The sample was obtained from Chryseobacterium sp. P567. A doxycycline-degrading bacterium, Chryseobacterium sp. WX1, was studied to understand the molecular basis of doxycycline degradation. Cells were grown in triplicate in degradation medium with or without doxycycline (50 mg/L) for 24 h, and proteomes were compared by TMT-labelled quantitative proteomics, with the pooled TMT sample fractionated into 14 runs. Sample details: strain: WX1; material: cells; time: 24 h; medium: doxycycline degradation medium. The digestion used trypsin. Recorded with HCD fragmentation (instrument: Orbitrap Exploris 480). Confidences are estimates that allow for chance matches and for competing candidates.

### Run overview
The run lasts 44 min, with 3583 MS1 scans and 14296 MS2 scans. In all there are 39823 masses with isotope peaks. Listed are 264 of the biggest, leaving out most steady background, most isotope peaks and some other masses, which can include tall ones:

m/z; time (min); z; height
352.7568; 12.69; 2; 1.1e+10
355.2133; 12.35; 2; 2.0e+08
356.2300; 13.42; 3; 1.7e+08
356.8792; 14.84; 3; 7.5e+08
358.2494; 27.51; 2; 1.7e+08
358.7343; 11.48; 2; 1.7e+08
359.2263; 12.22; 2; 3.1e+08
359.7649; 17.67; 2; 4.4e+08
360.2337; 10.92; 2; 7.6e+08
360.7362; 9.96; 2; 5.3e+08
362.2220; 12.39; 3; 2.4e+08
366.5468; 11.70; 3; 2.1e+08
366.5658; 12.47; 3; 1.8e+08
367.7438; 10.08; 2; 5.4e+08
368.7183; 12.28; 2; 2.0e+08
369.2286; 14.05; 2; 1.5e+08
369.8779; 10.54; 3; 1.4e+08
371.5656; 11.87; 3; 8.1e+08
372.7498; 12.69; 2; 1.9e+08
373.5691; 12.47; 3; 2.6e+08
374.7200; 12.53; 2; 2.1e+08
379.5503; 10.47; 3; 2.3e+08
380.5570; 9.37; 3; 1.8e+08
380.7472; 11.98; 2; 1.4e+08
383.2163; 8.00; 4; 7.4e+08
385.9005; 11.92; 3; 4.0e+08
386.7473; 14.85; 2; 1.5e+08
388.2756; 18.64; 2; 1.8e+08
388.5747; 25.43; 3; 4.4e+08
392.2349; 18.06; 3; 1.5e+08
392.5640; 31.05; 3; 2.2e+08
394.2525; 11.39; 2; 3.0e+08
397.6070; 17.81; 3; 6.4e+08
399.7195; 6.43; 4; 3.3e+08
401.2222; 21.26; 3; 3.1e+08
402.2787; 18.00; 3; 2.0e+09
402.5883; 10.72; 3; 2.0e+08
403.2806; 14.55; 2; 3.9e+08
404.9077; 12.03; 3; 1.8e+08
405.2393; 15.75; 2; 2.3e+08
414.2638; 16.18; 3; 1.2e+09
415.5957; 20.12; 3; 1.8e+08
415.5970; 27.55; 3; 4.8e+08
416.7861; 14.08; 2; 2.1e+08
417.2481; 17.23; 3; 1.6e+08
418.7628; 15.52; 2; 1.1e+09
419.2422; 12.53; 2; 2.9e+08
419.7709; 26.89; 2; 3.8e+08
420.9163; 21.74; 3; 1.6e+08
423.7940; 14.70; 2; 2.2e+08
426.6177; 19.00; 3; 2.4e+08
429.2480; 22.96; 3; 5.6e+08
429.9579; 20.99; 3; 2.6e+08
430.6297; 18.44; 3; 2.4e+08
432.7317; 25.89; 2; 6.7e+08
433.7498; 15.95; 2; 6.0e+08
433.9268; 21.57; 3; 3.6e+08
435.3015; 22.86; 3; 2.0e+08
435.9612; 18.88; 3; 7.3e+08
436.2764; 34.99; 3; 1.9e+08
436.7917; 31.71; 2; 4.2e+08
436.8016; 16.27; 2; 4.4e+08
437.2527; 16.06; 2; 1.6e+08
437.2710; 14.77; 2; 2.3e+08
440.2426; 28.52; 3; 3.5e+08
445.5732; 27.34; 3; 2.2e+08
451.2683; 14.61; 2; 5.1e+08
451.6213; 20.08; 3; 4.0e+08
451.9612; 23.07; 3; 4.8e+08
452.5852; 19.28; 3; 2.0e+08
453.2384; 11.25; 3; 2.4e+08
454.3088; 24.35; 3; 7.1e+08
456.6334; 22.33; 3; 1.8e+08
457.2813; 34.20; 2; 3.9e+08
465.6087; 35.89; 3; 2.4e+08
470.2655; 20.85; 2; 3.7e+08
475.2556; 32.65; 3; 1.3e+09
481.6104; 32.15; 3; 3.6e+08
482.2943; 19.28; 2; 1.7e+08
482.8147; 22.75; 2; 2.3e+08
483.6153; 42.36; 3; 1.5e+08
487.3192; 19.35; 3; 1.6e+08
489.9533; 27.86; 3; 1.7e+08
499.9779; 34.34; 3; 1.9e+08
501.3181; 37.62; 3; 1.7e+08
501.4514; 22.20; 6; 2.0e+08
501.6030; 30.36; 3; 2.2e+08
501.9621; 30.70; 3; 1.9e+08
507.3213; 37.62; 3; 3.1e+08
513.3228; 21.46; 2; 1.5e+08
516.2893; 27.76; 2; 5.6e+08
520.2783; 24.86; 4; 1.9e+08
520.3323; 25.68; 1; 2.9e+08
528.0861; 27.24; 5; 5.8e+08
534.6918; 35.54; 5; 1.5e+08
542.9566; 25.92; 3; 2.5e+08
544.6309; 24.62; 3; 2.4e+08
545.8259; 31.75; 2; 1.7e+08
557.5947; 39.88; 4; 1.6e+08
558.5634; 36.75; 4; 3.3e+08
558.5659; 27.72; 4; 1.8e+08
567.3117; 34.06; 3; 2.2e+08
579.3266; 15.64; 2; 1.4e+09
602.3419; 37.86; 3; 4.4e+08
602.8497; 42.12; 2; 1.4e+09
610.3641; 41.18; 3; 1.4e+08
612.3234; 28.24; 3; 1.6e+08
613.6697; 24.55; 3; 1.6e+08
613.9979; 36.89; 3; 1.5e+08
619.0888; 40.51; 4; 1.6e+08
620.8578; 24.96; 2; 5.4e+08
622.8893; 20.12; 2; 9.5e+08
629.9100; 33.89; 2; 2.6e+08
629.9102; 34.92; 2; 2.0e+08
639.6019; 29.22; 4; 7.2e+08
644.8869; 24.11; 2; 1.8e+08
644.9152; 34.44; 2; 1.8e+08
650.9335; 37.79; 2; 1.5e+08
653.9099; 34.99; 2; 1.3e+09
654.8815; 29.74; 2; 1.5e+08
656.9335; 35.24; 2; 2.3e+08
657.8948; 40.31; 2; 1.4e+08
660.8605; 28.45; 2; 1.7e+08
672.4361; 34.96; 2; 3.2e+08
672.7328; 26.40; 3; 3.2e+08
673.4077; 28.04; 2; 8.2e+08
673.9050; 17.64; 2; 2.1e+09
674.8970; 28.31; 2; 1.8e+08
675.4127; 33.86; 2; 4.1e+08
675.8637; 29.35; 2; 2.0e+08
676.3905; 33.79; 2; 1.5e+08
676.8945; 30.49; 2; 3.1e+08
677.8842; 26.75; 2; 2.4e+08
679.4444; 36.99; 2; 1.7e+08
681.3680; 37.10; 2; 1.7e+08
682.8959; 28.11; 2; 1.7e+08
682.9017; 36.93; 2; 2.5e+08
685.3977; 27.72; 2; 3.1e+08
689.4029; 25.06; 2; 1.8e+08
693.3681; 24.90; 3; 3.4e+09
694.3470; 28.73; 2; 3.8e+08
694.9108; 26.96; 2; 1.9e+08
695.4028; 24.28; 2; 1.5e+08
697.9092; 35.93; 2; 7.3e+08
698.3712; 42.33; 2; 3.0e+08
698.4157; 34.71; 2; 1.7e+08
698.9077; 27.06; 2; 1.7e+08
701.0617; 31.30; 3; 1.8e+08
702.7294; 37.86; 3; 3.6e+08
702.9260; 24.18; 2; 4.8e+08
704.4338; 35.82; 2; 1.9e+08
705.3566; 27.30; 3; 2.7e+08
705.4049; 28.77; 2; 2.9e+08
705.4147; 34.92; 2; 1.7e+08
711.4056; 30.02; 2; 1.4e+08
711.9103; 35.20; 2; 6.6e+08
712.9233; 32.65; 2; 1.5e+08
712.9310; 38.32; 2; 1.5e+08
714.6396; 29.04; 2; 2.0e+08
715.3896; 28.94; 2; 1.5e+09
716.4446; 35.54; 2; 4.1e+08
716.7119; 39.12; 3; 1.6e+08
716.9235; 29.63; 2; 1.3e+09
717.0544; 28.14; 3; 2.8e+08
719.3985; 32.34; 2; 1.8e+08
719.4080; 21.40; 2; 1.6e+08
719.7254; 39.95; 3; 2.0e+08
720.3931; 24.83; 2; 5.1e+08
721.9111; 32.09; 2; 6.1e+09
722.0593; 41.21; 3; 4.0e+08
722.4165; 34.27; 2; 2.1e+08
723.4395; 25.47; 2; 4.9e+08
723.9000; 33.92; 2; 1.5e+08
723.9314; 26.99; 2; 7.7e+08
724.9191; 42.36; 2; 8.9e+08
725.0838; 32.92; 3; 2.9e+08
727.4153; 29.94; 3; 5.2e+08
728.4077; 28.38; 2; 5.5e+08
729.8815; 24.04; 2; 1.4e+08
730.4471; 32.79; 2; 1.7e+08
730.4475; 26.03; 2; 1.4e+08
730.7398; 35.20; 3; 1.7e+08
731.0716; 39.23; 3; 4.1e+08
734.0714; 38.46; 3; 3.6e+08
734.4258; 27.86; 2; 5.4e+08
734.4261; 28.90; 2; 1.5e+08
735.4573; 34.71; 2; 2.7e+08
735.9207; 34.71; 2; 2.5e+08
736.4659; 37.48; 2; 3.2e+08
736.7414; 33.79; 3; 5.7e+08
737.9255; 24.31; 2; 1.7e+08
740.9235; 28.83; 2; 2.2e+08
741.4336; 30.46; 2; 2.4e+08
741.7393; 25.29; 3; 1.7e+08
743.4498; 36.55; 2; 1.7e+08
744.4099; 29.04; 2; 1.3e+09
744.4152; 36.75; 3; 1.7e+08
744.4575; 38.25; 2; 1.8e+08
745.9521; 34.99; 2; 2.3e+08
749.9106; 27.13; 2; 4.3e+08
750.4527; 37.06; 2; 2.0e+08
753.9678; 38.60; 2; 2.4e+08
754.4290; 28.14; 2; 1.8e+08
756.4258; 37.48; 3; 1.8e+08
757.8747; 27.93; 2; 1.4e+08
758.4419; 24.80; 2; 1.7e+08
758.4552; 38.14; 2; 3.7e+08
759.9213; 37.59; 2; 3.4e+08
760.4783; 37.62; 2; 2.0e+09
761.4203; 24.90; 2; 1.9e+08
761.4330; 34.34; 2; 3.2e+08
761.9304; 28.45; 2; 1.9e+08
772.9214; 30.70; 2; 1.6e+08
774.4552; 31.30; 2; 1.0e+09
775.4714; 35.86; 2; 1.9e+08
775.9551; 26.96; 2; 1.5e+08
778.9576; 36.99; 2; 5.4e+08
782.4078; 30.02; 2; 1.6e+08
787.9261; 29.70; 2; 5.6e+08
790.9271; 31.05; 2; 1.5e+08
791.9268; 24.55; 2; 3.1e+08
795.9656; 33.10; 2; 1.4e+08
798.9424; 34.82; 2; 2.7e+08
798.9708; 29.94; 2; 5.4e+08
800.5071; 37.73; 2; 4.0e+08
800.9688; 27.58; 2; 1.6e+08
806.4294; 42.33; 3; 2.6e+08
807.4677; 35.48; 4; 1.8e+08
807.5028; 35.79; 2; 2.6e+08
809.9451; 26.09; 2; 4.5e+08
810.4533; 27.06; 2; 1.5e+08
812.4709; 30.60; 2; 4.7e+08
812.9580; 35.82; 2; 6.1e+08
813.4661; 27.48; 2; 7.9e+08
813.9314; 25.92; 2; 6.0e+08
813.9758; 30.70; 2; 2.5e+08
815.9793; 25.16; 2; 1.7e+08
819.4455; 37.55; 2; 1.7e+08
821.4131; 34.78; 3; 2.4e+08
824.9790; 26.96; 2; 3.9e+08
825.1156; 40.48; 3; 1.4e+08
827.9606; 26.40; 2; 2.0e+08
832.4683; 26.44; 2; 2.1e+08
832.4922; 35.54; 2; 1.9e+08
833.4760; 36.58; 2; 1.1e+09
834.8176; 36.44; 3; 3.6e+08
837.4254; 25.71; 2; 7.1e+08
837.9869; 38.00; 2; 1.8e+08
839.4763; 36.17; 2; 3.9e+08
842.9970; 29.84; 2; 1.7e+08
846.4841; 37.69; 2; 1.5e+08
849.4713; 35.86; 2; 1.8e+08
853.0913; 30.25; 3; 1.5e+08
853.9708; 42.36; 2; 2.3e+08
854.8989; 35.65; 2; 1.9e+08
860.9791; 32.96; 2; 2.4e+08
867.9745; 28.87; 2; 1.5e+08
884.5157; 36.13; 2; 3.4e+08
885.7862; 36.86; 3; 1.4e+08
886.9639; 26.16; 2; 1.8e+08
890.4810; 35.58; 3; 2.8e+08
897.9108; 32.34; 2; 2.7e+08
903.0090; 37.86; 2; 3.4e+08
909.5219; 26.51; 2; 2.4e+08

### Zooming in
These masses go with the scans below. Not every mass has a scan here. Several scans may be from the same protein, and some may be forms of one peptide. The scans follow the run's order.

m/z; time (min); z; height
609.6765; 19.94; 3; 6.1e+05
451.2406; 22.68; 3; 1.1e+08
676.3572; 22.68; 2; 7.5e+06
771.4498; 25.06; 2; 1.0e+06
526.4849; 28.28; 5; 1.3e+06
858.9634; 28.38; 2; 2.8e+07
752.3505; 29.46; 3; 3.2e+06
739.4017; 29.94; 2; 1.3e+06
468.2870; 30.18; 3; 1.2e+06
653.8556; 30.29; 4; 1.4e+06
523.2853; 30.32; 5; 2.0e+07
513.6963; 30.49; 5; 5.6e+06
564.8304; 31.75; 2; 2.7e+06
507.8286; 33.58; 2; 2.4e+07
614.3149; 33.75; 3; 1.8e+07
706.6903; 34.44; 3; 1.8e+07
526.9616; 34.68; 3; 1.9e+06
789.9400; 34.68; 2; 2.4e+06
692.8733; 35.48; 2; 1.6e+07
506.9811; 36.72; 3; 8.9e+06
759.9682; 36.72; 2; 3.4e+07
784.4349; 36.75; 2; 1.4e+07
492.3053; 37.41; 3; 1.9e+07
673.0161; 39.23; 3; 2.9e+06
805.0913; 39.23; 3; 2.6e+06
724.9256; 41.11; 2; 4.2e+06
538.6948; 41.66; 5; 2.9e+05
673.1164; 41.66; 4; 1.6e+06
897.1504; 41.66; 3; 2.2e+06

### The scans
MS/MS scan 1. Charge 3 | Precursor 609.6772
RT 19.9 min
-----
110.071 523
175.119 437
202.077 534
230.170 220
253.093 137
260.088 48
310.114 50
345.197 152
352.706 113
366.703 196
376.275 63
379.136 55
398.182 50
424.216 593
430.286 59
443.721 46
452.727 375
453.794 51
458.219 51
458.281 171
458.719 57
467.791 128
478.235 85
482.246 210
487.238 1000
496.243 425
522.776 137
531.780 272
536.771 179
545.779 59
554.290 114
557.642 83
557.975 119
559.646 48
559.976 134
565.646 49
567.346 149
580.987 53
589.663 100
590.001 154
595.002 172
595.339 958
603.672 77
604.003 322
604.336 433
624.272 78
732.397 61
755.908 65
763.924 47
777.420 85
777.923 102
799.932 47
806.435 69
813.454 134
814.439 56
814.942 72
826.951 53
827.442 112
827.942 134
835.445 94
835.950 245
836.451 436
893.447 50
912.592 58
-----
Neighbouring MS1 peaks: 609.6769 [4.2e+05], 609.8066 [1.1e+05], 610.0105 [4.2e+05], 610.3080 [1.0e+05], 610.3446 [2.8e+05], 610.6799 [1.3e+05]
Candidate: unknown

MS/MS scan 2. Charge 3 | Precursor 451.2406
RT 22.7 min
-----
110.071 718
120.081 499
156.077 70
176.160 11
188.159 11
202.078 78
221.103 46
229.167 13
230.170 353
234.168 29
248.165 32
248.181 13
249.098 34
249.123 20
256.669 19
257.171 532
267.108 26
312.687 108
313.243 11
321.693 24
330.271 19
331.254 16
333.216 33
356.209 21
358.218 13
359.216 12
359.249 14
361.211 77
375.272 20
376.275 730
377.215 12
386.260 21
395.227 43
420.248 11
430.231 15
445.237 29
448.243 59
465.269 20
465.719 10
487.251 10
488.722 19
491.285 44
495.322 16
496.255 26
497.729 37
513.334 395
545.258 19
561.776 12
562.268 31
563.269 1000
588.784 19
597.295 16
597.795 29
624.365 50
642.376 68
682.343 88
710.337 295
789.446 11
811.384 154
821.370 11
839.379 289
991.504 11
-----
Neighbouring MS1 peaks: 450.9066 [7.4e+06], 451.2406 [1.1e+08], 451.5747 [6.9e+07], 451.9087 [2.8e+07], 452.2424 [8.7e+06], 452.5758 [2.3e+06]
Candidate: (tmt)-MSDFEHK(tmt) (confidence 98%)
From: DUF47 domain-containing protein (EG352_20815, A0A1Z3VXT4, Chryseobacterium indologenes)
Annotated peaks:
m/z 376.28: y1
m/z 513.33: y2
m/z 257.17: y2^2
m/z 642.38: y3
m/z 321.69: y3^2
m/z 789.45: y4
m/z 395.23: y4^2
m/z 991.50: y6
m/z 496.26: y6^2
m/z 361.21: b1
m/z 448.24: b2
m/z 563.27: b3
m/z 710.34: b4
m/z 839.38: b5
m/z 488.72: b6^2
m/z 359.25: y1-NH3
m/z 495.32: y2-H2O
m/z 624.37: y3-H2O
m/z 312.69: y3-H2O^2
m/z 487.25: y6-H2O^2
m/z 430.23: b2-H2O
m/z 545.26: b3-H2O
m/z 821.37: b5-H2O
m/z 333.22: a1
m/z 420.25: a2
m/z 682.34: a4
m/z 811.38: a5
m/z 445.24: precursor-H2O^3
m/z 249.10: internal EH-H2O
m/z 267.11: internal EH
m/z 110.07: immonium H
m/z 120.08: immonium F
m/z 230.17: cleaved tag

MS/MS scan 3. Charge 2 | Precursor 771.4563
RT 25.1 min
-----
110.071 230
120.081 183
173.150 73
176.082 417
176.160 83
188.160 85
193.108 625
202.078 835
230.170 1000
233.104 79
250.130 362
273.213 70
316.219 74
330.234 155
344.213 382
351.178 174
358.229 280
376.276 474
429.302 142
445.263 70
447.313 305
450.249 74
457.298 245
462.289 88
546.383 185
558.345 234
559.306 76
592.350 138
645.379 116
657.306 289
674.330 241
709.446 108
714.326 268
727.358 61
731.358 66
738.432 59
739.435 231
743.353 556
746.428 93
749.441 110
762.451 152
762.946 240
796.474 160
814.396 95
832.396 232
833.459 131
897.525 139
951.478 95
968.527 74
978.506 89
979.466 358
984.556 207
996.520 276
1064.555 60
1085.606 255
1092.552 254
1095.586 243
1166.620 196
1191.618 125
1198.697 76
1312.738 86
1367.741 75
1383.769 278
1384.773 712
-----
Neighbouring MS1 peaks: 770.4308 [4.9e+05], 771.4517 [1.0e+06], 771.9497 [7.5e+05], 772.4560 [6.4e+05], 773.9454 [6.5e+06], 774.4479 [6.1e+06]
Candidate: (tmt)-NLTSTSYVAK(tmt) (confidence 90%)
From: Large ribosomal subunit protein bL35 (rpmI, A0A411DN25, Chryseobacterium indologenes)
Annotated peaks:
m/z 376.28: y1
m/z 447.31: y2
m/z 546.38: y3
m/z 709.45: y4
m/z 796.47: y5
m/z 897.53: y6
m/z 984.56: y7
m/z 1085.61: y8
m/z 1198.70: y9
m/z 344.21: b1
m/z 457.30: b2
m/z 558.35: b3
m/z 645.38: b4
m/z 746.43: b5
m/z 833.46: b6
m/z 996.52: b7
m/z 1095.59: b8
m/z 1166.62: b9
m/z 978.51: b7-H2O
m/z 316.22: a1
m/z 429.30: a2
m/z 968.53: a7
m/z 762.45: precursor-H2O^2
m/z 230.17: cleaved tag
m/z 762.95: precursor-H2O^2 iso1

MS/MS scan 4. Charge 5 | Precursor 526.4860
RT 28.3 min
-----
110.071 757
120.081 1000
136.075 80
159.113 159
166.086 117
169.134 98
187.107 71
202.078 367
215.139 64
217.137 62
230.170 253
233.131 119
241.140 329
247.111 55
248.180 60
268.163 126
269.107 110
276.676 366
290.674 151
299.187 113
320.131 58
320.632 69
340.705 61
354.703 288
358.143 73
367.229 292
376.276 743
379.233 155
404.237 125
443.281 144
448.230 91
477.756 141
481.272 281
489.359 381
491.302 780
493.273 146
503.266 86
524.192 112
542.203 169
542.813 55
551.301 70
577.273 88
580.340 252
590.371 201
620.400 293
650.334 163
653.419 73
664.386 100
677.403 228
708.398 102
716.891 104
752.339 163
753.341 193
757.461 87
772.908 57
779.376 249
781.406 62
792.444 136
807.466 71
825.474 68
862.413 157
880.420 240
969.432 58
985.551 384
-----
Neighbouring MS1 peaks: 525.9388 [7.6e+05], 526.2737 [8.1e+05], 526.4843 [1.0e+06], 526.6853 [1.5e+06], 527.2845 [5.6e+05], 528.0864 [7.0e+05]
Candidate: (tmt)-HNVQVM(ox)IEGPGHVPMHMIK(tmt) (confidence 99%)
From: Phosphomethylpyrimidine synthase (thiC, A0A411DNY9, Chryseobacterium indologenes)
Annotated peaks:
m/z 376.28: y1
m/z 489.36: y2
m/z 620.40: y3
m/z 757.46: y4
m/z 379.23: y4^2
m/z 985.55: y6
m/z 542.81: y7^2
m/z 716.89: y11^2
m/z 781.41: y12^2
m/z 367.23: b1
m/z 481.27: b2
m/z 241.14: b2^2
m/z 580.34: b3
m/z 290.67: b3^2
m/z 708.40: b4
m/z 354.70: b4^2
m/z 807.47: b5
m/z 404.24: b5^2
m/z 477.76: b6^2
m/z 247.11: internal VM(ox)
m/z 269.11: internal MH
m/z 110.07: immonium H
m/z 230.17: cleaved tag

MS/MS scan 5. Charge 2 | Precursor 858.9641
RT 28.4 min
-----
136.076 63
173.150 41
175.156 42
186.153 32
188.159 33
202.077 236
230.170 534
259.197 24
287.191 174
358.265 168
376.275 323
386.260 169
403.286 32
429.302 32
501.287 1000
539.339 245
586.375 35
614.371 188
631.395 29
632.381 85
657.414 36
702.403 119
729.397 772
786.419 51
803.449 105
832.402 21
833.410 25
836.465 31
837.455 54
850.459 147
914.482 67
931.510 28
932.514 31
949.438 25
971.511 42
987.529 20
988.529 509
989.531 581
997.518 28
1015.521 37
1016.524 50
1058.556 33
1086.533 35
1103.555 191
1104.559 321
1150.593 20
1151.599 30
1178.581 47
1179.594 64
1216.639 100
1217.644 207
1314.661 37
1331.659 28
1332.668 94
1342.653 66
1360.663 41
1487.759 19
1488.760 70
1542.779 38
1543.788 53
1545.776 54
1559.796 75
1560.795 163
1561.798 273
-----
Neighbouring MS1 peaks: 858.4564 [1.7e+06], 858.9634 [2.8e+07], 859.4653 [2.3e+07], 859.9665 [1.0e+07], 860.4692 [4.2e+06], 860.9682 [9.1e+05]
Candidate: (tmt)-GVDIN(deam)GQTYYK(tmt) (confidence 99%)
From: Putative K(+)-stimulated pyrophosphate-energized sodium pump (hppA, A0AAD0YQT3, Chryseobacterium indologenes)
Annotated peaks:
m/z 376.28: y1
m/z 539.34: y2
m/z 702.40: y3
m/z 803.45: y4
m/z 931.51: y5
m/z 988.53: y6
m/z 1103.56: y7
m/z 1216.64: y8
m/z 1331.66: y9
m/z 287.19: b1
m/z 386.26: b2
m/z 501.29: b3
m/z 614.37: b4
m/z 729.40: b5
m/z 786.42: b6
m/z 914.48: b7
m/z 1015.52: b8
m/z 1178.58: b9
m/z 971.51: y6-NH3
m/z 1086.53: y7-NH3
m/z 997.52: b8-H2O
m/z 259.20: a1
m/z 358.27: a2
m/z 586.38: a4
m/z 987.53: a8
m/z 1150.59: a9
m/z 136.08: immonium Y
m/z 230.17: cleaved tag
m/z 932.51: y5 iso1
m/z 989.53: y6 iso1
m/z 1179.59: b9 iso1

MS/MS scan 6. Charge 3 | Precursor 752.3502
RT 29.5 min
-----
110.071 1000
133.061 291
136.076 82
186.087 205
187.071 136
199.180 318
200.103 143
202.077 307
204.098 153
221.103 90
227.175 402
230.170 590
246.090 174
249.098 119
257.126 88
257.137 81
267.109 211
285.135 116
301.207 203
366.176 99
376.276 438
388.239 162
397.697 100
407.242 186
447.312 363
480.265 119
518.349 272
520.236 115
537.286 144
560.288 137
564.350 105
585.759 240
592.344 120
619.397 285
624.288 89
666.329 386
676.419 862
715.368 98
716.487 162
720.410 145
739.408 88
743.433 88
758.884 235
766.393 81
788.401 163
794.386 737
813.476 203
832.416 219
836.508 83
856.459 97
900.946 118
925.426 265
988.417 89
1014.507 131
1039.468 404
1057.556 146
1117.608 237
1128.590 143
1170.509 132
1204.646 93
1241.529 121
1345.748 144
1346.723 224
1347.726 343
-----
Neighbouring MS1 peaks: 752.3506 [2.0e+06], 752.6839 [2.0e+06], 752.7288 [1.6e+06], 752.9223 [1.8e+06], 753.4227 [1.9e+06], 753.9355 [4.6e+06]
Candidate: no confident match

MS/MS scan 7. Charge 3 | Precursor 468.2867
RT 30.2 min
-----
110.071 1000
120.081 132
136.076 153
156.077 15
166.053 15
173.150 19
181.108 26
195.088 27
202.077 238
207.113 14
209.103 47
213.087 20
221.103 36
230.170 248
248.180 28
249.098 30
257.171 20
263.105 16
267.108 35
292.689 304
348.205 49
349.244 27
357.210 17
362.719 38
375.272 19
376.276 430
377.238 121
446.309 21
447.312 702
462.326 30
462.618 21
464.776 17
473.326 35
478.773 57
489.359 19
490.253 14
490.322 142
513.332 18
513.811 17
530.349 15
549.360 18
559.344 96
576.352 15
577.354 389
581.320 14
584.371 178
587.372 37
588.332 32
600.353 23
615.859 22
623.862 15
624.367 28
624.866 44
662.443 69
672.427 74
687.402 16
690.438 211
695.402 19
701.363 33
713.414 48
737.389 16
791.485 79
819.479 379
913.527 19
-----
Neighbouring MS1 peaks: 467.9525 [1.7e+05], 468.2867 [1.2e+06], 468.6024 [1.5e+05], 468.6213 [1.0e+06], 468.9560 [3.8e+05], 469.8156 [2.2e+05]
Candidate: (tmt)-FISLEHAK(tmt) (confidence 50%); (tmt)-FISIEHAK(tmt) (confidence 50%)
Mass alone cannot separate the I and L versions.
From: methylated-DNA--[protein]-cysteine S-methyltransferase (EG352_10125, A0AAD0YTN8, Chryseobacterium indologenes)
Annotated peaks (best match):
m/z 376.28: y1
m/z 447.31: y2
m/z 584.37: y3
m/z 292.69: y3^2
m/z 713.41: y4
m/z 357.21: y4^2
m/z 913.53: y6
m/z 513.81: y7^2
m/z 377.24: b1
m/z 490.32: b2
m/z 577.35: b3
m/z 690.44: b4
m/z 819.48: b5
m/z 478.77: b6^2
m/z 695.40: y4-H2O
m/z 348.21: y4-H2O^2
m/z 559.34: b3-H2O
m/z 672.43: b4-H2O
m/z 349.24: a1
m/z 462.33: a2
m/z 549.36: a3
m/z 662.44: a4
m/z 791.49: a5
m/z 181.11: internal HA-CO
m/z 209.10: internal HA
m/z 249.10: internal EH-H2O
m/z 267.11: internal EH
m/z 110.07: immonium H
m/z 120.08: immonium F
m/z 230.17: cleaved tag

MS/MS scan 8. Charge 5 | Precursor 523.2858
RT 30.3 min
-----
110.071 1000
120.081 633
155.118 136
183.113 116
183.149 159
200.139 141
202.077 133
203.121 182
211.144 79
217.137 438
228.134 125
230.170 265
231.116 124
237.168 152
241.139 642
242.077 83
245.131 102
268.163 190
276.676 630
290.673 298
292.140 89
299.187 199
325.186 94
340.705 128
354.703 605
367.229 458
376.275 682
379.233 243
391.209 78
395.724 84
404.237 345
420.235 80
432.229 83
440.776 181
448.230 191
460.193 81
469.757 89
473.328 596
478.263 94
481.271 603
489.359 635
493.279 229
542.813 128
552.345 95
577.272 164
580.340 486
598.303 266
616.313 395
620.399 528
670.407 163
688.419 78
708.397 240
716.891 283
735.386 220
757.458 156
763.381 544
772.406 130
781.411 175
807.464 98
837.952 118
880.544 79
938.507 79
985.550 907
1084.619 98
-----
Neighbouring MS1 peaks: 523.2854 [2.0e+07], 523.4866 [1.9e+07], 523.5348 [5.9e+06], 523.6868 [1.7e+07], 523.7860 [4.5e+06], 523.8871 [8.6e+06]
Compared with scan 4, the neutral mass is about 16.00 Da lighter. Shared peaks include that scan's y2, y3, y4, y4^2, y6, y7^2, y11^2 and y12^2. Shifted by that mass, divided by the ion's charge: scan 4's b6^2 to 469.76.
Candidate: (tmt)-HNVQVMIEGPGHVPMHMIK(tmt) (confidence 99%)
From: Phosphomethylpyrimidine synthase (thiC, A0A411DNY9, Chryseobacterium indologenes)
Annotated peaks:
m/z 376.28: y1
m/z 489.36: y2
m/z 620.40: y3
m/z 757.46: y4
m/z 379.23: y4^2
m/z 985.55: y6
m/z 493.28: y6^2
m/z 1084.62: y7
m/z 542.81: y7^2
m/z 716.89: y11^2
m/z 478.26: y11^3
m/z 781.41: y12^2
m/z 837.95: y13^2
m/z 367.23: b1
m/z 481.27: b2
m/z 241.14: b2^2
m/z 580.34: b3
m/z 290.67: b3^2
m/z 708.40: b4
m/z 354.70: b4^2
m/z 807.46: b5
m/z 404.24: b5^2
m/z 938.51: b6
m/z 469.76: b6^2
m/z 772.41: y12-H2O^2
m/z 395.72: b5-NH3^2
m/z 552.35: a3
m/z 200.14: internal VQ-CO
m/z 203.12: internal VM-CO
m/z 217.14: internal MI-CO
m/z 228.13: internal VQ
m/z 231.12: internal VM
m/z 245.13: internal MI
m/z 292.14: internal PGH
m/z 391.21: internal PGHV
m/z 110.07: immonium H
m/z 230.17: cleaved tag

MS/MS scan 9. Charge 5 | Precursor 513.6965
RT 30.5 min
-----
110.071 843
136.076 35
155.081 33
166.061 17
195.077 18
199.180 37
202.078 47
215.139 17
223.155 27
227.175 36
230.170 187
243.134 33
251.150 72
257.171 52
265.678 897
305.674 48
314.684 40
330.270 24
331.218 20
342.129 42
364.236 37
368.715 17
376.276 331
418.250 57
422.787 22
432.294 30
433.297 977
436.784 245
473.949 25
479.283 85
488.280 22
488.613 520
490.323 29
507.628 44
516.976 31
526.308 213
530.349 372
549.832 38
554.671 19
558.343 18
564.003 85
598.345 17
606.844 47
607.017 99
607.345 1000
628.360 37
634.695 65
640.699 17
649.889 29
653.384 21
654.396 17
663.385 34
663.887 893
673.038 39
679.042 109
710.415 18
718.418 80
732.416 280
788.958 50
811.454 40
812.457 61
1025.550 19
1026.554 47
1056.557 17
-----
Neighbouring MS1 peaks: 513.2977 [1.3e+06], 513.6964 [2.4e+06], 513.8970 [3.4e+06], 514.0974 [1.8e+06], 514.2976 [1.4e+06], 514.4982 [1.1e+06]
Candidate: (tmt)-TSPK(tmt)PEDIHLLETDPGK(tmt) (confidence 65%); (tmt)-TSPK(tmt)PEDIHLIETDPGK(tmt) (confidence 30%)
Mass alone cannot separate the I and L versions.
From: Aspartate--tRNA ligase (aspS, A0A411DI37, Chryseobacterium indologenes)
Annotated peaks (best match):
m/z 376.28: y1
m/z 433.30: y2
m/z 530.35: y3
m/z 265.68: y3^2
m/z 331.22: b1
m/z 418.25: b2
m/z 436.78: b4^2
m/z 549.83: b6^2
m/z 607.35: b7^2
m/z 663.89: b8^2
m/z 732.42: b9^2
m/z 488.61: b9^3
m/z 788.96: b10^2
m/z 526.31: b10^3
m/z 564.00: b11^3
m/z 607.02: b12^3
m/z 640.70: b13^3
m/z 679.04: b14^3
m/z 598.35: b7-H2O^2
m/z 155.08: internal PG
m/z 199.18: internal LL-CO
m/z 215.14: internal LE-CO
m/z 223.16: internal IH-CO
m/z 227.18: internal LL
m/z 243.13: internal LE
m/z 251.15: internal IH
m/z 342.13: internal PED
m/z 364.24: internal IHL
m/z 110.07: immonium H
m/z 230.17: cleaved tag

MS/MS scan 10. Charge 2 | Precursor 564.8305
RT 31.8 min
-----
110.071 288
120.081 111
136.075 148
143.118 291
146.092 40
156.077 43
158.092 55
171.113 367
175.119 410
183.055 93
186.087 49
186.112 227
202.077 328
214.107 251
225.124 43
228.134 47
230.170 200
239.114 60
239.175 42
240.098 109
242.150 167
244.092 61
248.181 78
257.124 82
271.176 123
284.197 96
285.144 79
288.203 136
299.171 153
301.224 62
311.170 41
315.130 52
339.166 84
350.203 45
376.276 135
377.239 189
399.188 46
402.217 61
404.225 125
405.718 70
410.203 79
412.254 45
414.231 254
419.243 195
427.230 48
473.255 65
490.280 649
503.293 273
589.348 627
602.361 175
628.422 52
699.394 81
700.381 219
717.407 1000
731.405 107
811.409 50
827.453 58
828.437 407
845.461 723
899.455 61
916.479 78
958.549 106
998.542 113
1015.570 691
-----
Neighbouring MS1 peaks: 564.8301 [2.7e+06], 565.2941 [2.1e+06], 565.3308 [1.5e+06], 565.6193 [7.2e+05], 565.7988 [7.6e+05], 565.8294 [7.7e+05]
Candidate: IGLQQVAMLR (confidence 99%)
From: DUF885 domain-containing protein (EU348_18890, A0A411DRY4, Chryseobacterium indologenes)
Annotated peaks:
m/z 175.12: y1
m/z 288.20: y2
m/z 419.24: y3
m/z 490.28: y4
m/z 589.35: y5
m/z 717.41: y6
m/z 845.46: y7
m/z 958.55: y8
m/z 1015.57: y9
m/z 171.11: b2
m/z 284.20: b3
m/z 412.25: b4
m/z 158.09: y1-NH3
m/z 271.18: y2-NH3
m/z 402.22: y3-NH3
m/z 473.26: y4-NH3
m/z 700.38: y6-NH3
m/z 828.44: y7-NH3
m/z 998.54: y9-NH3
m/z 143.12: a2
m/z 228.13: internal QV
m/z 242.15: internal LQ
m/z 257.12: internal QQ
m/z 299.17: internal GLQ
m/z 427.23: internal GLQQ

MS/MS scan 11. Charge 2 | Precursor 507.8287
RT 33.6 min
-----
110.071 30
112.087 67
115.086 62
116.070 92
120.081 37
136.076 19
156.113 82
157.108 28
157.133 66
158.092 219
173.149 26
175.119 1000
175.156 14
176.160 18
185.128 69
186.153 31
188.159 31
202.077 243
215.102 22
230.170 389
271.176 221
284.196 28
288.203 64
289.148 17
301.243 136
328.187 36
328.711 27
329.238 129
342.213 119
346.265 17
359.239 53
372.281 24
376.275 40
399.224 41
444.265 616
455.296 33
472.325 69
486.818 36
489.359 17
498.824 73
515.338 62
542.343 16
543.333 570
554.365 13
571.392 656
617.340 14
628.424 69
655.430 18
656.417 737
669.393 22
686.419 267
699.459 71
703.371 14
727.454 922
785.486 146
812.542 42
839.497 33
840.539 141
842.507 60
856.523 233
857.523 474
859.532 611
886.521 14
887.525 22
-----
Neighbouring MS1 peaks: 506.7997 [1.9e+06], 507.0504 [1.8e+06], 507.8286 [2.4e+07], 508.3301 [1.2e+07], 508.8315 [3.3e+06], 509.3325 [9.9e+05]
Candidate: (tmt)-VDVLALR (confidence 99%)
From: SusC/RagA family TonB-linked outer membrane protein (AOB46_06790, A0A0N0IX52, Chryseobacterium indologenes)
Annotated peaks:
m/z 175.12: y1
m/z 288.20: y2
m/z 359.24: y3
m/z 472.33: y4
m/z 571.39: y5
m/z 686.42: y6
m/z 329.24: b1
m/z 444.27: b2
m/z 543.33: b3
m/z 656.42: b4
m/z 727.45: b5
m/z 840.54: b6
m/z 157.11: y1-H2O
m/z 158.09: y1-NH3
m/z 271.18: y2-NH3
m/z 342.21: y3-NH3
m/z 455.30: y4-NH3
m/z 554.37: y5-NH3
m/z 669.39: y6-NH3
m/z 301.24: a1
m/z 515.34: a3
m/z 628.42: a4
m/z 699.46: a5
m/z 812.54: a6
m/z 498.82: precursor-H2O^2
m/z 157.13: internal LA-CO
m/z 185.13: internal LA
m/z 215.10: internal DV
m/z 284.20: internal VLA
m/z 328.19: internal DVL
m/z 399.22: internal DVLA
m/z 112.09: immonium R-NH3
m/z 230.17: cleaved tag

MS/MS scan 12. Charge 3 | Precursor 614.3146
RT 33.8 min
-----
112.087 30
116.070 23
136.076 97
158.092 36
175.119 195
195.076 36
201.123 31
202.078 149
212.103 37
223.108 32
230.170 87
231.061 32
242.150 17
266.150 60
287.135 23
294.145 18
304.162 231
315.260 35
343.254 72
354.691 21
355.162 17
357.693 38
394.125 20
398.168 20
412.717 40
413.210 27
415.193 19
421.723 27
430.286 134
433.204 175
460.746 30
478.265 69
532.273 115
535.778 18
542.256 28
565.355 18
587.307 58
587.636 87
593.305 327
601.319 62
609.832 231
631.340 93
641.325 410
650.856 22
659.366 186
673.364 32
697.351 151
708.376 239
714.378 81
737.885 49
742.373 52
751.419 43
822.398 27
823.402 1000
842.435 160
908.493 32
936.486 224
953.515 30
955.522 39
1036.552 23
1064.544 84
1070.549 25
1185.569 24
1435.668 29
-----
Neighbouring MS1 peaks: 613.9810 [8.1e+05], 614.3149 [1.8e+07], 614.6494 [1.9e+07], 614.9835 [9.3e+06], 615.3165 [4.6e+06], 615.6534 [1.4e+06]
Candidate: (tmt)-LSYDDLQMVIEER selected as M+1 (confidence 90%)
From: SusC/RagA family TonB-linked outer membrane protein (AOB46_06790, A0A0N0IX52, Chryseobacterium indologenes)
Annotated peaks:
m/z 175.12: y1
m/z 304.16: y2
m/z 433.20: y3
m/z 343.25: b1
m/z 430.29: b2
m/z 708.38: b4
m/z 823.40: b5
m/z 936.49: b6
m/z 1064.54: b7
m/z 158.09: y1-NH3
m/z 287.14: y2-NH3
m/z 415.19: y3-H2O
m/z 315.26: a1
m/z 565.36: a3
m/z 908.49: a6
m/z 1036.55: a7
m/z 231.06: internal DD
m/z 242.15: internal LQ
m/z 394.13: internal YDD
m/z 112.09: immonium R-NH3
m/z 136.08: immonium Y
m/z 230.17: cleaved tag

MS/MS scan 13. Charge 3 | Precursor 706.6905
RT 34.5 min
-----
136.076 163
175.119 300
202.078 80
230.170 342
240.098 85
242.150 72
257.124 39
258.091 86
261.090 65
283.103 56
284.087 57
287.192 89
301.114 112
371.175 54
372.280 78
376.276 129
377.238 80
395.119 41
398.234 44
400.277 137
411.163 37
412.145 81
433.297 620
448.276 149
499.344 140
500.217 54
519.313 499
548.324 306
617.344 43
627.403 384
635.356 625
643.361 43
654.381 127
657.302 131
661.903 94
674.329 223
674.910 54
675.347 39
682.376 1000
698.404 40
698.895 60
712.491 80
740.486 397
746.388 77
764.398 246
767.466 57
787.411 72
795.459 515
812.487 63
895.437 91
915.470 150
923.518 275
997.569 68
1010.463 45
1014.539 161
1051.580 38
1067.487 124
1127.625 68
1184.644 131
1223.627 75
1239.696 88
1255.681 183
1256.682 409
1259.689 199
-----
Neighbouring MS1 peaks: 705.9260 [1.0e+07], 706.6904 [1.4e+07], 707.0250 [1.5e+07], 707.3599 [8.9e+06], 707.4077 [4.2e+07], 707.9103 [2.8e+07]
Candidate: (tmt)-FAAYLQQGDMESN(deam)GK(tmt) (confidence 99%)
From: Glucose-6-phosphate isomerase (pgi, A0AAD1DVF8, Chryseobacterium indologenes)
Annotated peaks:
m/z 376.28: y1
m/z 433.30: y2
m/z 548.32: y3
m/z 635.36: y4
m/z 764.40: y5
m/z 895.44: y6
m/z 1010.46: y7
m/z 1067.49: y8
m/z 377.24: b1
m/z 448.28: b2
m/z 519.31: b3
m/z 682.38: b4
m/z 795.46: b5
m/z 923.52: b6
m/z 1051.58: b7
m/z 1223.63: b9
m/z 617.34: y4-H2O
m/z 746.39: y5-H2O
m/z 654.38: a4
m/z 767.47: a5
m/z 242.15: internal LQ
m/z 257.12: internal QQ
m/z 261.09: internal ME
m/z 301.11: internal QGD
m/z 136.08: immonium Y
m/z 230.17: cleaved tag

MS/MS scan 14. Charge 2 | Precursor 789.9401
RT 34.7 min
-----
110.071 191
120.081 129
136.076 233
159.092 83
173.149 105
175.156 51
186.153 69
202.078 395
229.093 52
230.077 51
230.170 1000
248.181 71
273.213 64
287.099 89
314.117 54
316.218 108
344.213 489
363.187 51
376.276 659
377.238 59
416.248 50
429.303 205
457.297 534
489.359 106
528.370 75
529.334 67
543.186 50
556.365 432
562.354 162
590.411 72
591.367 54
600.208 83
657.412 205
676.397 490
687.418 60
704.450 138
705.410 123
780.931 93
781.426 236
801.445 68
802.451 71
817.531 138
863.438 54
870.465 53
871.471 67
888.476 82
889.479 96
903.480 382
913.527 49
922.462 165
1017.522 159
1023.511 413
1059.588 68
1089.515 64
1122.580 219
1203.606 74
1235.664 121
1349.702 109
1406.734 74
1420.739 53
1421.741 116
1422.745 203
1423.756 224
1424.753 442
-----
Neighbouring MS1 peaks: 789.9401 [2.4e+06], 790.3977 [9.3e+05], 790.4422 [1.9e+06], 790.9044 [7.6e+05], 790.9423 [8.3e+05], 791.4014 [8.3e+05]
Candidate: (tmt)-NLVTMDNWK(tmt) (confidence 99%)
From: Exopolyphosphatase (EU348_04755, A0A411DJF8, Chryseobacterium indologenes)
Annotated peaks:
m/z 376.28: y1
m/z 562.35: y2
m/z 676.40: y3
m/z 922.46: y5
m/z 1023.51: y6
m/z 1122.58: y7
m/z 1235.66: y8
m/z 344.21: b1
m/z 457.30: b2
m/z 556.37: b3
m/z 657.41: b4
m/z 903.48: b6
m/z 1017.52: b7
m/z 1203.61: b8
m/z 316.22: a1
m/z 429.30: a2
m/z 528.37: a3
m/z 780.93: precursor-H2O^2
m/z 781.43: precursor-NH3^2
m/z 230.08: internal DN
m/z 159.09: immonium W
m/z 230.17: cleaved tag

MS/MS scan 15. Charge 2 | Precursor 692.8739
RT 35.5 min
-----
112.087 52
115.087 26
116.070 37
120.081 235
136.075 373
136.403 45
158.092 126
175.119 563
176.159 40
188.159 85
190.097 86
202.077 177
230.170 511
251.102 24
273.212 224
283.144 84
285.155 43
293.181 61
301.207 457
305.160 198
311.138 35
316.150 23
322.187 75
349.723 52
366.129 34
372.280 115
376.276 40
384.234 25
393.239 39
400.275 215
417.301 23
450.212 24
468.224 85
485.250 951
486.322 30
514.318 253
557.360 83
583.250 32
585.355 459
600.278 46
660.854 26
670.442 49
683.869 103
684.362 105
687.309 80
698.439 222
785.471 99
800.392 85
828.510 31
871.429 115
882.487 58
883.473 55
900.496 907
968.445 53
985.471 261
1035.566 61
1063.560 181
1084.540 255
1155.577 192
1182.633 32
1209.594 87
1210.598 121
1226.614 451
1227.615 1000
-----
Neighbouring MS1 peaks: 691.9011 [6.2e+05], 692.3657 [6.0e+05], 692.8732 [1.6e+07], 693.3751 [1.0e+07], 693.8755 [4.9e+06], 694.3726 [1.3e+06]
Candidate: (tmt)-AVNALSDYFR (confidence 99%)
From: DNA topoisomerase (ATP-hydrolyzing) (EG352_04955, A0A1Z3W1A5, Chryseobacterium indologenes)
Annotated peaks:
m/z 175.12: y1
m/z 322.19: y2
m/z 485.25: y3
m/z 600.28: y4
m/z 687.31: y5
m/z 800.39: y6
m/z 871.43: y7
m/z 985.47: y8
m/z 1084.54: y9
m/z 301.21: b1
m/z 400.28: b2
m/z 514.32: b3
m/z 585.36: b4
m/z 698.44: b5
m/z 785.47: b6
m/z 900.50: b7
m/z 1063.56: b8
m/z 158.09: y1-NH3
m/z 305.16: y2-NH3
m/z 468.22: y3-NH3
m/z 583.25: y4-NH3
m/z 968.45: y8-NH3
m/z 882.49: b7-H2O
m/z 883.47: b7-NH3
m/z 273.21: a1
m/z 372.28: a2
m/z 486.32: a3
m/z 557.36: a4
m/z 670.44: a5
m/z 1035.57: a8
m/z 683.87: precursor-H2O^2
m/z 684.36: precursor-NH3^2
m/z 283.14: internal YF-CO
m/z 285.16: internal VNA
m/z 311.14: internal YF
m/z 316.15: internal LSD
m/z 366.13: internal SDY
m/z 112.09: immonium R-NH3
m/z 120.08: immonium F
m/z 136.08: immonium Y
m/z 230.17: cleaved tag

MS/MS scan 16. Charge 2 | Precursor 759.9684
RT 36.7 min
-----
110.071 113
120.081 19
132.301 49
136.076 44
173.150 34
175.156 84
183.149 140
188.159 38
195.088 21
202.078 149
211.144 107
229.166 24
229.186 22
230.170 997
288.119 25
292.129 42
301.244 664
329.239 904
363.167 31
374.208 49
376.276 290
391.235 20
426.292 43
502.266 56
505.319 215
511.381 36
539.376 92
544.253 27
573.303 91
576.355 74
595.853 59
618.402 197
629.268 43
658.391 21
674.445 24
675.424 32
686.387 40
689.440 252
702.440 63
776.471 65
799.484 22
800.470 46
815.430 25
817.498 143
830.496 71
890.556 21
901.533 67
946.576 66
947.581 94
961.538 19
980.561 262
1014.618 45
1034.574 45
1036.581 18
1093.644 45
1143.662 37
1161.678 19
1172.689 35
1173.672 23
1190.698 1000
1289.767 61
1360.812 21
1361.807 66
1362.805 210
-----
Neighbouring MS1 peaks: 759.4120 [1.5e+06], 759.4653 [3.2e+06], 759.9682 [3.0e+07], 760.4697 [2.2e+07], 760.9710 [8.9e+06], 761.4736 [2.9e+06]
Candidate: (tmt)-VPIYQALEK(tmt) (confidence 99%)
From: Phosphomethylpyrimidine synthase (thiC, A0A411DNY9, Chryseobacterium indologenes)
Annotated peaks:
m/z 376.28: y1
m/z 505.32: y2
m/z 618.40: y3
m/z 689.44: y4
m/z 817.50: y5
m/z 980.56: y6
m/z 1093.64: y7
m/z 1190.70: y8
m/z 595.85: y8^2
m/z 329.24: b1
m/z 426.29: b2
m/z 539.38: b3
m/z 702.44: b4
m/z 830.50: b5
m/z 901.53: b6
m/z 1014.62: b7
m/z 1143.66: b8
m/z 799.48: y5-H2O
m/z 800.47: y5-NH3
m/z 1172.69: y8-H2O
m/z 1173.67: y8-NH3
m/z 301.24: a1
m/z 511.38: a3
m/z 674.45: a4
m/z 183.15: internal PI-CO
m/z 211.14: internal PI
m/z 292.13: internal YQ
m/z 363.17: internal YQA
m/z 374.21: internal PIY
m/z 502.27: internal PIYQ
m/z 573.30: internal PIYQA
m/z 686.39: internal PIYQAL
m/z 136.08: immonium Y
m/z 230.17: cleaved tag

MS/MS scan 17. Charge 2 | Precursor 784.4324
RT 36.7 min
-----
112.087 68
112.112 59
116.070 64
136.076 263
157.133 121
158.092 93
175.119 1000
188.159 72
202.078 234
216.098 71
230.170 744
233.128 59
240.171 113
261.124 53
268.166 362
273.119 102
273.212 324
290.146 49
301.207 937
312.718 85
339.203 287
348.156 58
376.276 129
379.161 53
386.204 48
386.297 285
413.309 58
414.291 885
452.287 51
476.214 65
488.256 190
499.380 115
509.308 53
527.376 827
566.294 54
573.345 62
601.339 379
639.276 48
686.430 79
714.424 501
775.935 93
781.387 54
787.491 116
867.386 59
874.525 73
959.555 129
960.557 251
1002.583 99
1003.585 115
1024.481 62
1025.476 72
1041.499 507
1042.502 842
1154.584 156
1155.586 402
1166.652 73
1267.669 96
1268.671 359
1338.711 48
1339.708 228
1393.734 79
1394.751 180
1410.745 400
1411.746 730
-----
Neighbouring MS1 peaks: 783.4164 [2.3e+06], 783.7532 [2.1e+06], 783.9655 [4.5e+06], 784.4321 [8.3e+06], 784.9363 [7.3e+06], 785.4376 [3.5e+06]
Candidate: (tmt)-AILPYSQYLDR (confidence 90%)
From: Glucose-6-phosphate isomerase (pgi, A0AAD1DVF8, Chryseobacterium indologenes)
Annotated peaks:
m/z 175.12: y1
m/z 290.15: y2
m/z 566.29: y4
m/z 781.39: y6
m/z 1041.50: y8
m/z 1154.58: y9
m/z 1267.67: y10
m/z 301.21: b1
m/z 414.29: b2
m/z 527.38: b3
m/z 787.49: b5
m/z 874.53: b6
m/z 1002.58: b7
m/z 158.09: y1-NH3
m/z 273.12: y2-NH3
m/z 386.20: y3-NH3
m/z 1024.48: y8-NH3
m/z 273.21: a1
m/z 386.30: a2
m/z 499.38: a3
m/z 216.10: internal SQ
m/z 233.13: internal PY-CO
m/z 261.12: internal PY
m/z 348.16: internal PYS
m/z 379.16: internal YSQ
m/z 476.21: internal PYSQ
m/z 639.28: internal PYSQY
m/z 112.09: immonium R-NH3
m/z 136.08: immonium Y
m/z 230.17: cleaved tag
m/z 1003.59: b7 iso1
m/z 1025.48: y8-NH3 iso1

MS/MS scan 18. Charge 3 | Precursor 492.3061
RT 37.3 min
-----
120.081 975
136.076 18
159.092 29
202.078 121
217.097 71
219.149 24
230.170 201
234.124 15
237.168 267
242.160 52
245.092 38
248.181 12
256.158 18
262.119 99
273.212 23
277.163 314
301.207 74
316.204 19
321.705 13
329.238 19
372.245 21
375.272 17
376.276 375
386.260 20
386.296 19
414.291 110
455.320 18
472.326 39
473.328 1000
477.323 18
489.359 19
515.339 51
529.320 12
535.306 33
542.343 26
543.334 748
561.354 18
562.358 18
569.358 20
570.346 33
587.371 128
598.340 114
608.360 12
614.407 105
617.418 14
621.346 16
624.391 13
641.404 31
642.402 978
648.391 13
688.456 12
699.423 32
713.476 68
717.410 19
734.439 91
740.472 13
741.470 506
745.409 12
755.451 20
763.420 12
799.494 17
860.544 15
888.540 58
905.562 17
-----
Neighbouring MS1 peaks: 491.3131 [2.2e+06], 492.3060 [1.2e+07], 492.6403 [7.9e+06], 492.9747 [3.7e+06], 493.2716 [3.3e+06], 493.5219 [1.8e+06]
Candidate: (tmt)-ALEVVFNPK(tmt) (confidence 99%)
From: DNA gyrase/topoisomerase IV subunit A (EU348_10420, A0A411DMK3, Chryseobacterium indologenes)
Annotated peaks:
m/z 376.28: y1
m/z 473.33: y2
m/z 237.17: y2^2
m/z 587.37: y3
m/z 734.44: y4
m/z 301.21: b1
m/z 414.29: b2
m/z 543.33: b3
m/z 642.40: b4
m/z 741.47: b5
m/z 888.54: b6
m/z 455.32: y2-H2O
m/z 569.36: y3-H2O
m/z 570.35: y3-NH3
m/z 717.41: y4-NH3
m/z 624.39: b4-H2O
m/z 273.21: a1
m/z 386.30: a2
m/z 515.34: a3
m/z 614.41: a4
m/z 713.48: a5
m/z 860.54: a6
m/z 234.12: internal FN-CO
m/z 262.12: internal FN
m/z 120.08: immonium F
m/z 230.17: cleaved tag

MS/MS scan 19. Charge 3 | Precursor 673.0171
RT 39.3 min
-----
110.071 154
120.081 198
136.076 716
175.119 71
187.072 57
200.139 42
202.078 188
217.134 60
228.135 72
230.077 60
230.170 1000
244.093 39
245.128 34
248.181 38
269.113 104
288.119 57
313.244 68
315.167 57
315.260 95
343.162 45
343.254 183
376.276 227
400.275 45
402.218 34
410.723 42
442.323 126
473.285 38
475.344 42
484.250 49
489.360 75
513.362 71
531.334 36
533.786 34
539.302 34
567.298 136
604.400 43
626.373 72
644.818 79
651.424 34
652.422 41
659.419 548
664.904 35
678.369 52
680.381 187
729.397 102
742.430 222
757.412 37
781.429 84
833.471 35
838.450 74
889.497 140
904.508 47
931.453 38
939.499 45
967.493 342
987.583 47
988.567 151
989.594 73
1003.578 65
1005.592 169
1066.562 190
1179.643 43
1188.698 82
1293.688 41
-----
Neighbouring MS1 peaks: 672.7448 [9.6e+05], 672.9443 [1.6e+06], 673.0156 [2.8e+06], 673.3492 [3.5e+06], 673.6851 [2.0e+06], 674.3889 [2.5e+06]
Candidate: (tmt)-SSYITGEVININ(deam)GGIYS (confidence 90%)
From: 3-oxoacyl-ACP reductase FabG (fabG, A0A411DNT9, Chryseobacterium indologenes)
Annotated peaks:
m/z 269.11: y2
m/z 484.25: y14^3
m/z 567.30: b3
m/z 680.38: b4
m/z 781.43: b5
m/z 838.45: b6
m/z 967.49: b7
m/z 1066.56: b8
m/z 1179.64: b9
m/z 1293.69: b10
m/z 539.30: a3
m/z 939.50: a7
m/z 228.14: internal GGI
m/z 230.08: internal N(deam)GG
m/z 288.12: internal TGE
m/z 343.16: internal NIN(deam)
m/z 136.08: immonium Y
m/z 230.17: cleaved tag

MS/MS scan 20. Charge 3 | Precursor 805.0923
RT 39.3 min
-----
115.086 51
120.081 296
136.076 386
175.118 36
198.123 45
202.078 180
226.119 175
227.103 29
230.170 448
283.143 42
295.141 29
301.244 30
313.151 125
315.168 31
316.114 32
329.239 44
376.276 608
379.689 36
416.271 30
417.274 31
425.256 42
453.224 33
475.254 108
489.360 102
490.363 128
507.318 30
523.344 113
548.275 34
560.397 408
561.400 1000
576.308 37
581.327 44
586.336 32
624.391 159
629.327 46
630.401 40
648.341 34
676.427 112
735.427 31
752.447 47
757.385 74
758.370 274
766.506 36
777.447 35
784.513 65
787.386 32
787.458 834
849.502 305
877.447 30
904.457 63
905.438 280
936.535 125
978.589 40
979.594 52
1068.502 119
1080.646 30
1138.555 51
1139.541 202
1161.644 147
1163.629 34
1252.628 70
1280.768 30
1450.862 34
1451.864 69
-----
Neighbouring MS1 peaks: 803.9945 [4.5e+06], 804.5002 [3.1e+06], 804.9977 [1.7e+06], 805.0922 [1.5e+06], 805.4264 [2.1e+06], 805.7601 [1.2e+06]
Candidate: (tmt)-MNPGQ(deam)FYALPQSPQTFK(tmt) (confidence 99%)
From: Aspartate--tRNA ligase (aspS, A0A411DI37, Chryseobacterium indologenes)
Annotated peaks:
m/z 376.28: y1
m/z 523.34: y2
m/z 624.39: y3
m/z 752.45: y4
m/z 849.50: y5
m/z 425.26: y5^2
m/z 936.54: y6
m/z 1161.64: y8
m/z 581.33: y8^2
m/z 475.25: b2
m/z 629.33: b4
m/z 758.37: b5
m/z 905.44: b6
m/z 1068.50: b7
m/z 1139.54: b8
m/z 1252.63: b9
m/z 735.43: y4-NH3
m/z 877.45: a6
m/z 198.12: internal PQ-CO
m/z 226.12: internal PQ
m/z 295.14: internal PQS-H2O
m/z 313.15: internal PQS
m/z 120.08: immonium F
m/z 136.08: immonium Y
m/z 230.17: cleaved tag

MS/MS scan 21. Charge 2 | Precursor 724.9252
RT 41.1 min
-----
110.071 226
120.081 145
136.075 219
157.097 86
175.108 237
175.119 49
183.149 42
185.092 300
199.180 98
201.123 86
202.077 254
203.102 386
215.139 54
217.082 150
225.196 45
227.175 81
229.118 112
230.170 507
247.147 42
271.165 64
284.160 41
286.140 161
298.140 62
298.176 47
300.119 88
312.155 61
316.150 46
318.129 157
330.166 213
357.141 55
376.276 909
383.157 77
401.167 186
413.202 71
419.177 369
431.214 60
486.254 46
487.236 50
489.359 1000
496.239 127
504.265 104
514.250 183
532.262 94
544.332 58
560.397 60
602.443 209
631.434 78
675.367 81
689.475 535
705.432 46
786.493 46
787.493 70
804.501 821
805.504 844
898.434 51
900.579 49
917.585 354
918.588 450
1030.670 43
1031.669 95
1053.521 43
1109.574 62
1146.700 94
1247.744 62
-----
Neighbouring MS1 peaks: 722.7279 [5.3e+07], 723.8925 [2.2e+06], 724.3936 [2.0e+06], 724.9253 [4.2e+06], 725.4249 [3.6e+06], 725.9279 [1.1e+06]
Candidate: TTTDLIDSILK(tmt) (confidence 99%)
From: DNA gyrase/topoisomerase IV subunit A (EU348_10420, A0A411DMK3, Chryseobacterium indologenes)
Annotated peaks:
m/z 376.28: y1
m/z 489.36: y2
m/z 602.44: y3
m/z 689.48: y4
m/z 804.50: y5
m/z 917.59: y6
m/z 1030.67: y7
m/z 203.10: b2
m/z 419.18: b4
m/z 532.26: b5
m/z 786.49: y5-H2O
m/z 185.09: b2-H2O
m/z 286.14: b3-H2O
m/z 401.17: b4-H2O
m/z 514.25: b5-H2O
m/z 175.11: a2
m/z 504.27: a5
m/z 199.18: internal LI-CO
m/z 201.12: internal SI
m/z 217.08: internal TD
m/z 227.18: internal LI
m/z 229.12: internal DL
m/z 298.14: internal IDS-H2O
m/z 300.12: internal TTD-H2O
m/z 312.16: internal TDL-H2O
m/z 316.15: internal IDS
m/z 318.13: internal TTD
m/z 330.17: internal TDL
m/z 431.21: internal TTDL
m/z 230.17: cleaved tag
m/z 805.50: y5 iso1

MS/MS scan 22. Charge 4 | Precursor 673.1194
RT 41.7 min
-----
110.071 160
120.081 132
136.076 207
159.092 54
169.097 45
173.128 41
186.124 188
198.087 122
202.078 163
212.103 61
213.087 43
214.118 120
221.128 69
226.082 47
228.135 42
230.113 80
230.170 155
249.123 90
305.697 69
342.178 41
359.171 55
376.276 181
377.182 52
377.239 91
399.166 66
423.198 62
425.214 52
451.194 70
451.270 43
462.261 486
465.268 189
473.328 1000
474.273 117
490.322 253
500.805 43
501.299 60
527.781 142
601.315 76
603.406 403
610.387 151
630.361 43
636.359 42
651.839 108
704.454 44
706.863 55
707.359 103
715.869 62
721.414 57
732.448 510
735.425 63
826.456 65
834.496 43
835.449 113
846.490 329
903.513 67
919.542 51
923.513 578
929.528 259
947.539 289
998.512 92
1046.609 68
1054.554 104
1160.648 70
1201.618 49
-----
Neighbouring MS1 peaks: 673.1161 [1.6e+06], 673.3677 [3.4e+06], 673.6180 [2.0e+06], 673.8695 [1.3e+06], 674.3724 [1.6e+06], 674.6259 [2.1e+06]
Candidate: (tmt)-FLLENTVNVQTFMPSEHPK(tmt) (confidence 90%)
From: DNA gyrase/topoisomerase IV subunit A (EU348_10420, A0A411DMK3, Chryseobacterium indologenes)
Annotated peaks:
m/z 376.28: y1
m/z 473.33: y2
m/z 610.39: y3
m/z 305.70: y3^2
m/z 826.46: y5
m/z 923.51: y6
m/z 462.26: y6^2
m/z 1054.55: y7
m/z 527.78: y7^2
m/z 1201.62: y8
m/z 601.32: y8^2
m/z 651.84: y9^2
m/z 715.87: y10^2
m/z 377.24: b1
m/z 490.32: b2
m/z 603.41: b3
m/z 732.45: b4
m/z 846.49: b5
m/z 947.54: b6
m/z 1046.61: b7
m/z 1160.65: b8
m/z 721.41: y4-H2O
m/z 706.86: y10-H2O^2
m/z 707.36: y10-NH3^2
m/z 929.53: b6-H2O
m/z 704.45: a4
m/z 919.54: a6
m/z 186.12: internal VN-CO
m/z 212.10: internal QT-H2O
m/z 214.12: internal VN
m/z 221.13: internal TF-CO
m/z 228.14: internal VQ
m/z 230.11: internal QT
m/z 249.12: internal TF
m/z 342.18: internal NVQ
m/z 359.17: internal QTF-H2O
m/z 377.18: internal QTF
m/z 451.19: internal PSEH
m/z 110.07: immonium H
m/z 120.08: immonium F
m/z 230.17: cleaved tag

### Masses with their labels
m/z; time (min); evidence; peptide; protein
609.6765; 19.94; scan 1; not assigned; -
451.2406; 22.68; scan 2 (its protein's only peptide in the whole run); (tmt)-MSDFEHK(tmt); DUF47 domain-containing protein (A0A1Z3VXT4) (rests on one peptide)
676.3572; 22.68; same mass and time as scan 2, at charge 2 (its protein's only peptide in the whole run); (tmt)-MSDFEHK(tmt); DUF47 domain-containing protein (A0A1Z3VXT4) (rests on one peptide)
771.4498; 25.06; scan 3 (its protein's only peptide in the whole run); (tmt)-NLTSTSYVAK(tmt); rpmI (rests on one peptide)
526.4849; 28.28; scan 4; (tmt)-HNVQVM(ox)IEGPGHVPMHMIK(tmt); thiC
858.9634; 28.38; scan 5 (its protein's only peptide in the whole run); (tmt)-GVDIN(deam)GQTYYK(tmt); hppA (rests on one peptide)
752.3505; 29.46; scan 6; not assigned; -
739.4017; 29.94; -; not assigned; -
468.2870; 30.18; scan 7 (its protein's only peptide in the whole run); (tmt)-FISLEHAK(tmt) (I or L uncertain); methylated-DNA--[protein]-cysteine S-methyltransferase (A0AAD0YTN8) (rests on one peptide)
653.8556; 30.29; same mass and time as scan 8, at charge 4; (tmt)-HNVQVMIEGPGHVPMHMIK(tmt); thiC
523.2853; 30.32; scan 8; (tmt)-HNVQVMIEGPGHVPMHMIK(tmt); thiC
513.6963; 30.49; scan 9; (tmt)-TSPK(tmt)PEDIHLLETDPGK(tmt) (I or L uncertain); aspS
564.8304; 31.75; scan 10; IGLQQVAMLR; DUF885 domain-containing protein (A0A411DRY4)
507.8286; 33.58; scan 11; (tmt)-VDVLALR; SusC/RagA family TonB-linked outer membrane protein (A0A0N0IX52)
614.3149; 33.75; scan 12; (tmt)-LSYDDLQMVIEER selected as M+1; SusC/RagA family TonB-linked outer membrane protein (A0A0N0IX52)
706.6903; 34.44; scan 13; (tmt)-FAAYLQQGDMESN(deam)GK(tmt); pgi
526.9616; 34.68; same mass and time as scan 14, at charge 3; (tmt)-NLVTMDNWK(tmt); Exopolyphosphatase (A0A411DJF8)
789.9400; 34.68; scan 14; (tmt)-NLVTMDNWK(tmt); Exopolyphosphatase (A0A411DJF8)
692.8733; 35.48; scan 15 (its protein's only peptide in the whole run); (tmt)-AVNALSDYFR; DNA topoisomerase (ATP-hydrolyzing) (A0A1Z3W1A5) (rests on one peptide)
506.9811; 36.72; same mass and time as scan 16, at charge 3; (tmt)-VPIYQALEK(tmt); thiC
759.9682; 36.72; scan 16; (tmt)-VPIYQALEK(tmt); thiC
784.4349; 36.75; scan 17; (tmt)-AILPYSQYLDR; pgi
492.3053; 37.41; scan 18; (tmt)-ALEVVFNPK(tmt); DNA gyrase/topoisomerase IV subunit A (A0A411DMK3)
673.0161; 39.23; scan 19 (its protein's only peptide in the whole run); (tmt)-SSYITGEVININ(deam)GGIYS; fabG (rests on one peptide)
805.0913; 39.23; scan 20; (tmt)-MNPGQ(deam)FYALPQSPQTFK(tmt); aspS
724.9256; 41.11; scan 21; TTTDLIDSILK(tmt); DNA gyrase/topoisomerase IV subunit A (A0A411DMK3)
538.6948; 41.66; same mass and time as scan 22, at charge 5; (tmt)-FLLENTVNVQTFMPSEHPK(tmt); DNA gyrase/topoisomerase IV subunit A (A0A411DMK3)
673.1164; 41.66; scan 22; (tmt)-FLLENTVNVQTFMPSEHPK(tmt); DNA gyrase/topoisomerase IV subunit A (A0A411DMK3)
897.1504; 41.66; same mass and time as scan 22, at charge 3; (tmt)-FLLENTVNVQTFMPSEHPK(tmt); DNA gyrase/topoisomerase IV subunit A (A0A411DMK3)

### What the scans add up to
- Scans 4, 8 and 16: 2 peptides of Phosphomethylpyrimidine synthase (thiC, A0A411DNY9, Chryseobacterium indologenes). These scans cover residues 276-284 and 408-426 of its 603 residues.
- Scans 9 and 20: 2 peptides of Aspartate--tRNA ligase (aspS, A0A411DI37, Chryseobacterium indologenes). These scans cover residues 185-201 and 449-465 of its 584 residues.
- Scans 11 and 12: 2 peptides of SusC/RagA family TonB-linked outer membrane protein (AOB46_06790, A0A0N0IX52, Chryseobacterium indologenes). These scans cover residues 369-375 and 438-450 of its 982 residues.
- Scans 13 and 17: 2 peptides of Glucose-6-phosphate isomerase (pgi, A0AAD1DVF8, Chryseobacterium indologenes). These scans cover residues 332-357 of its 547 residues.
- Scans 18, 21 and 22: 3 peptides of DNA gyrase/topoisomerase IV subunit A (EU348_10420, A0A411DMK3, Chryseobacterium indologenes). These scans cover residues 127-135, 247-257 and 744-762 of its 863 residues.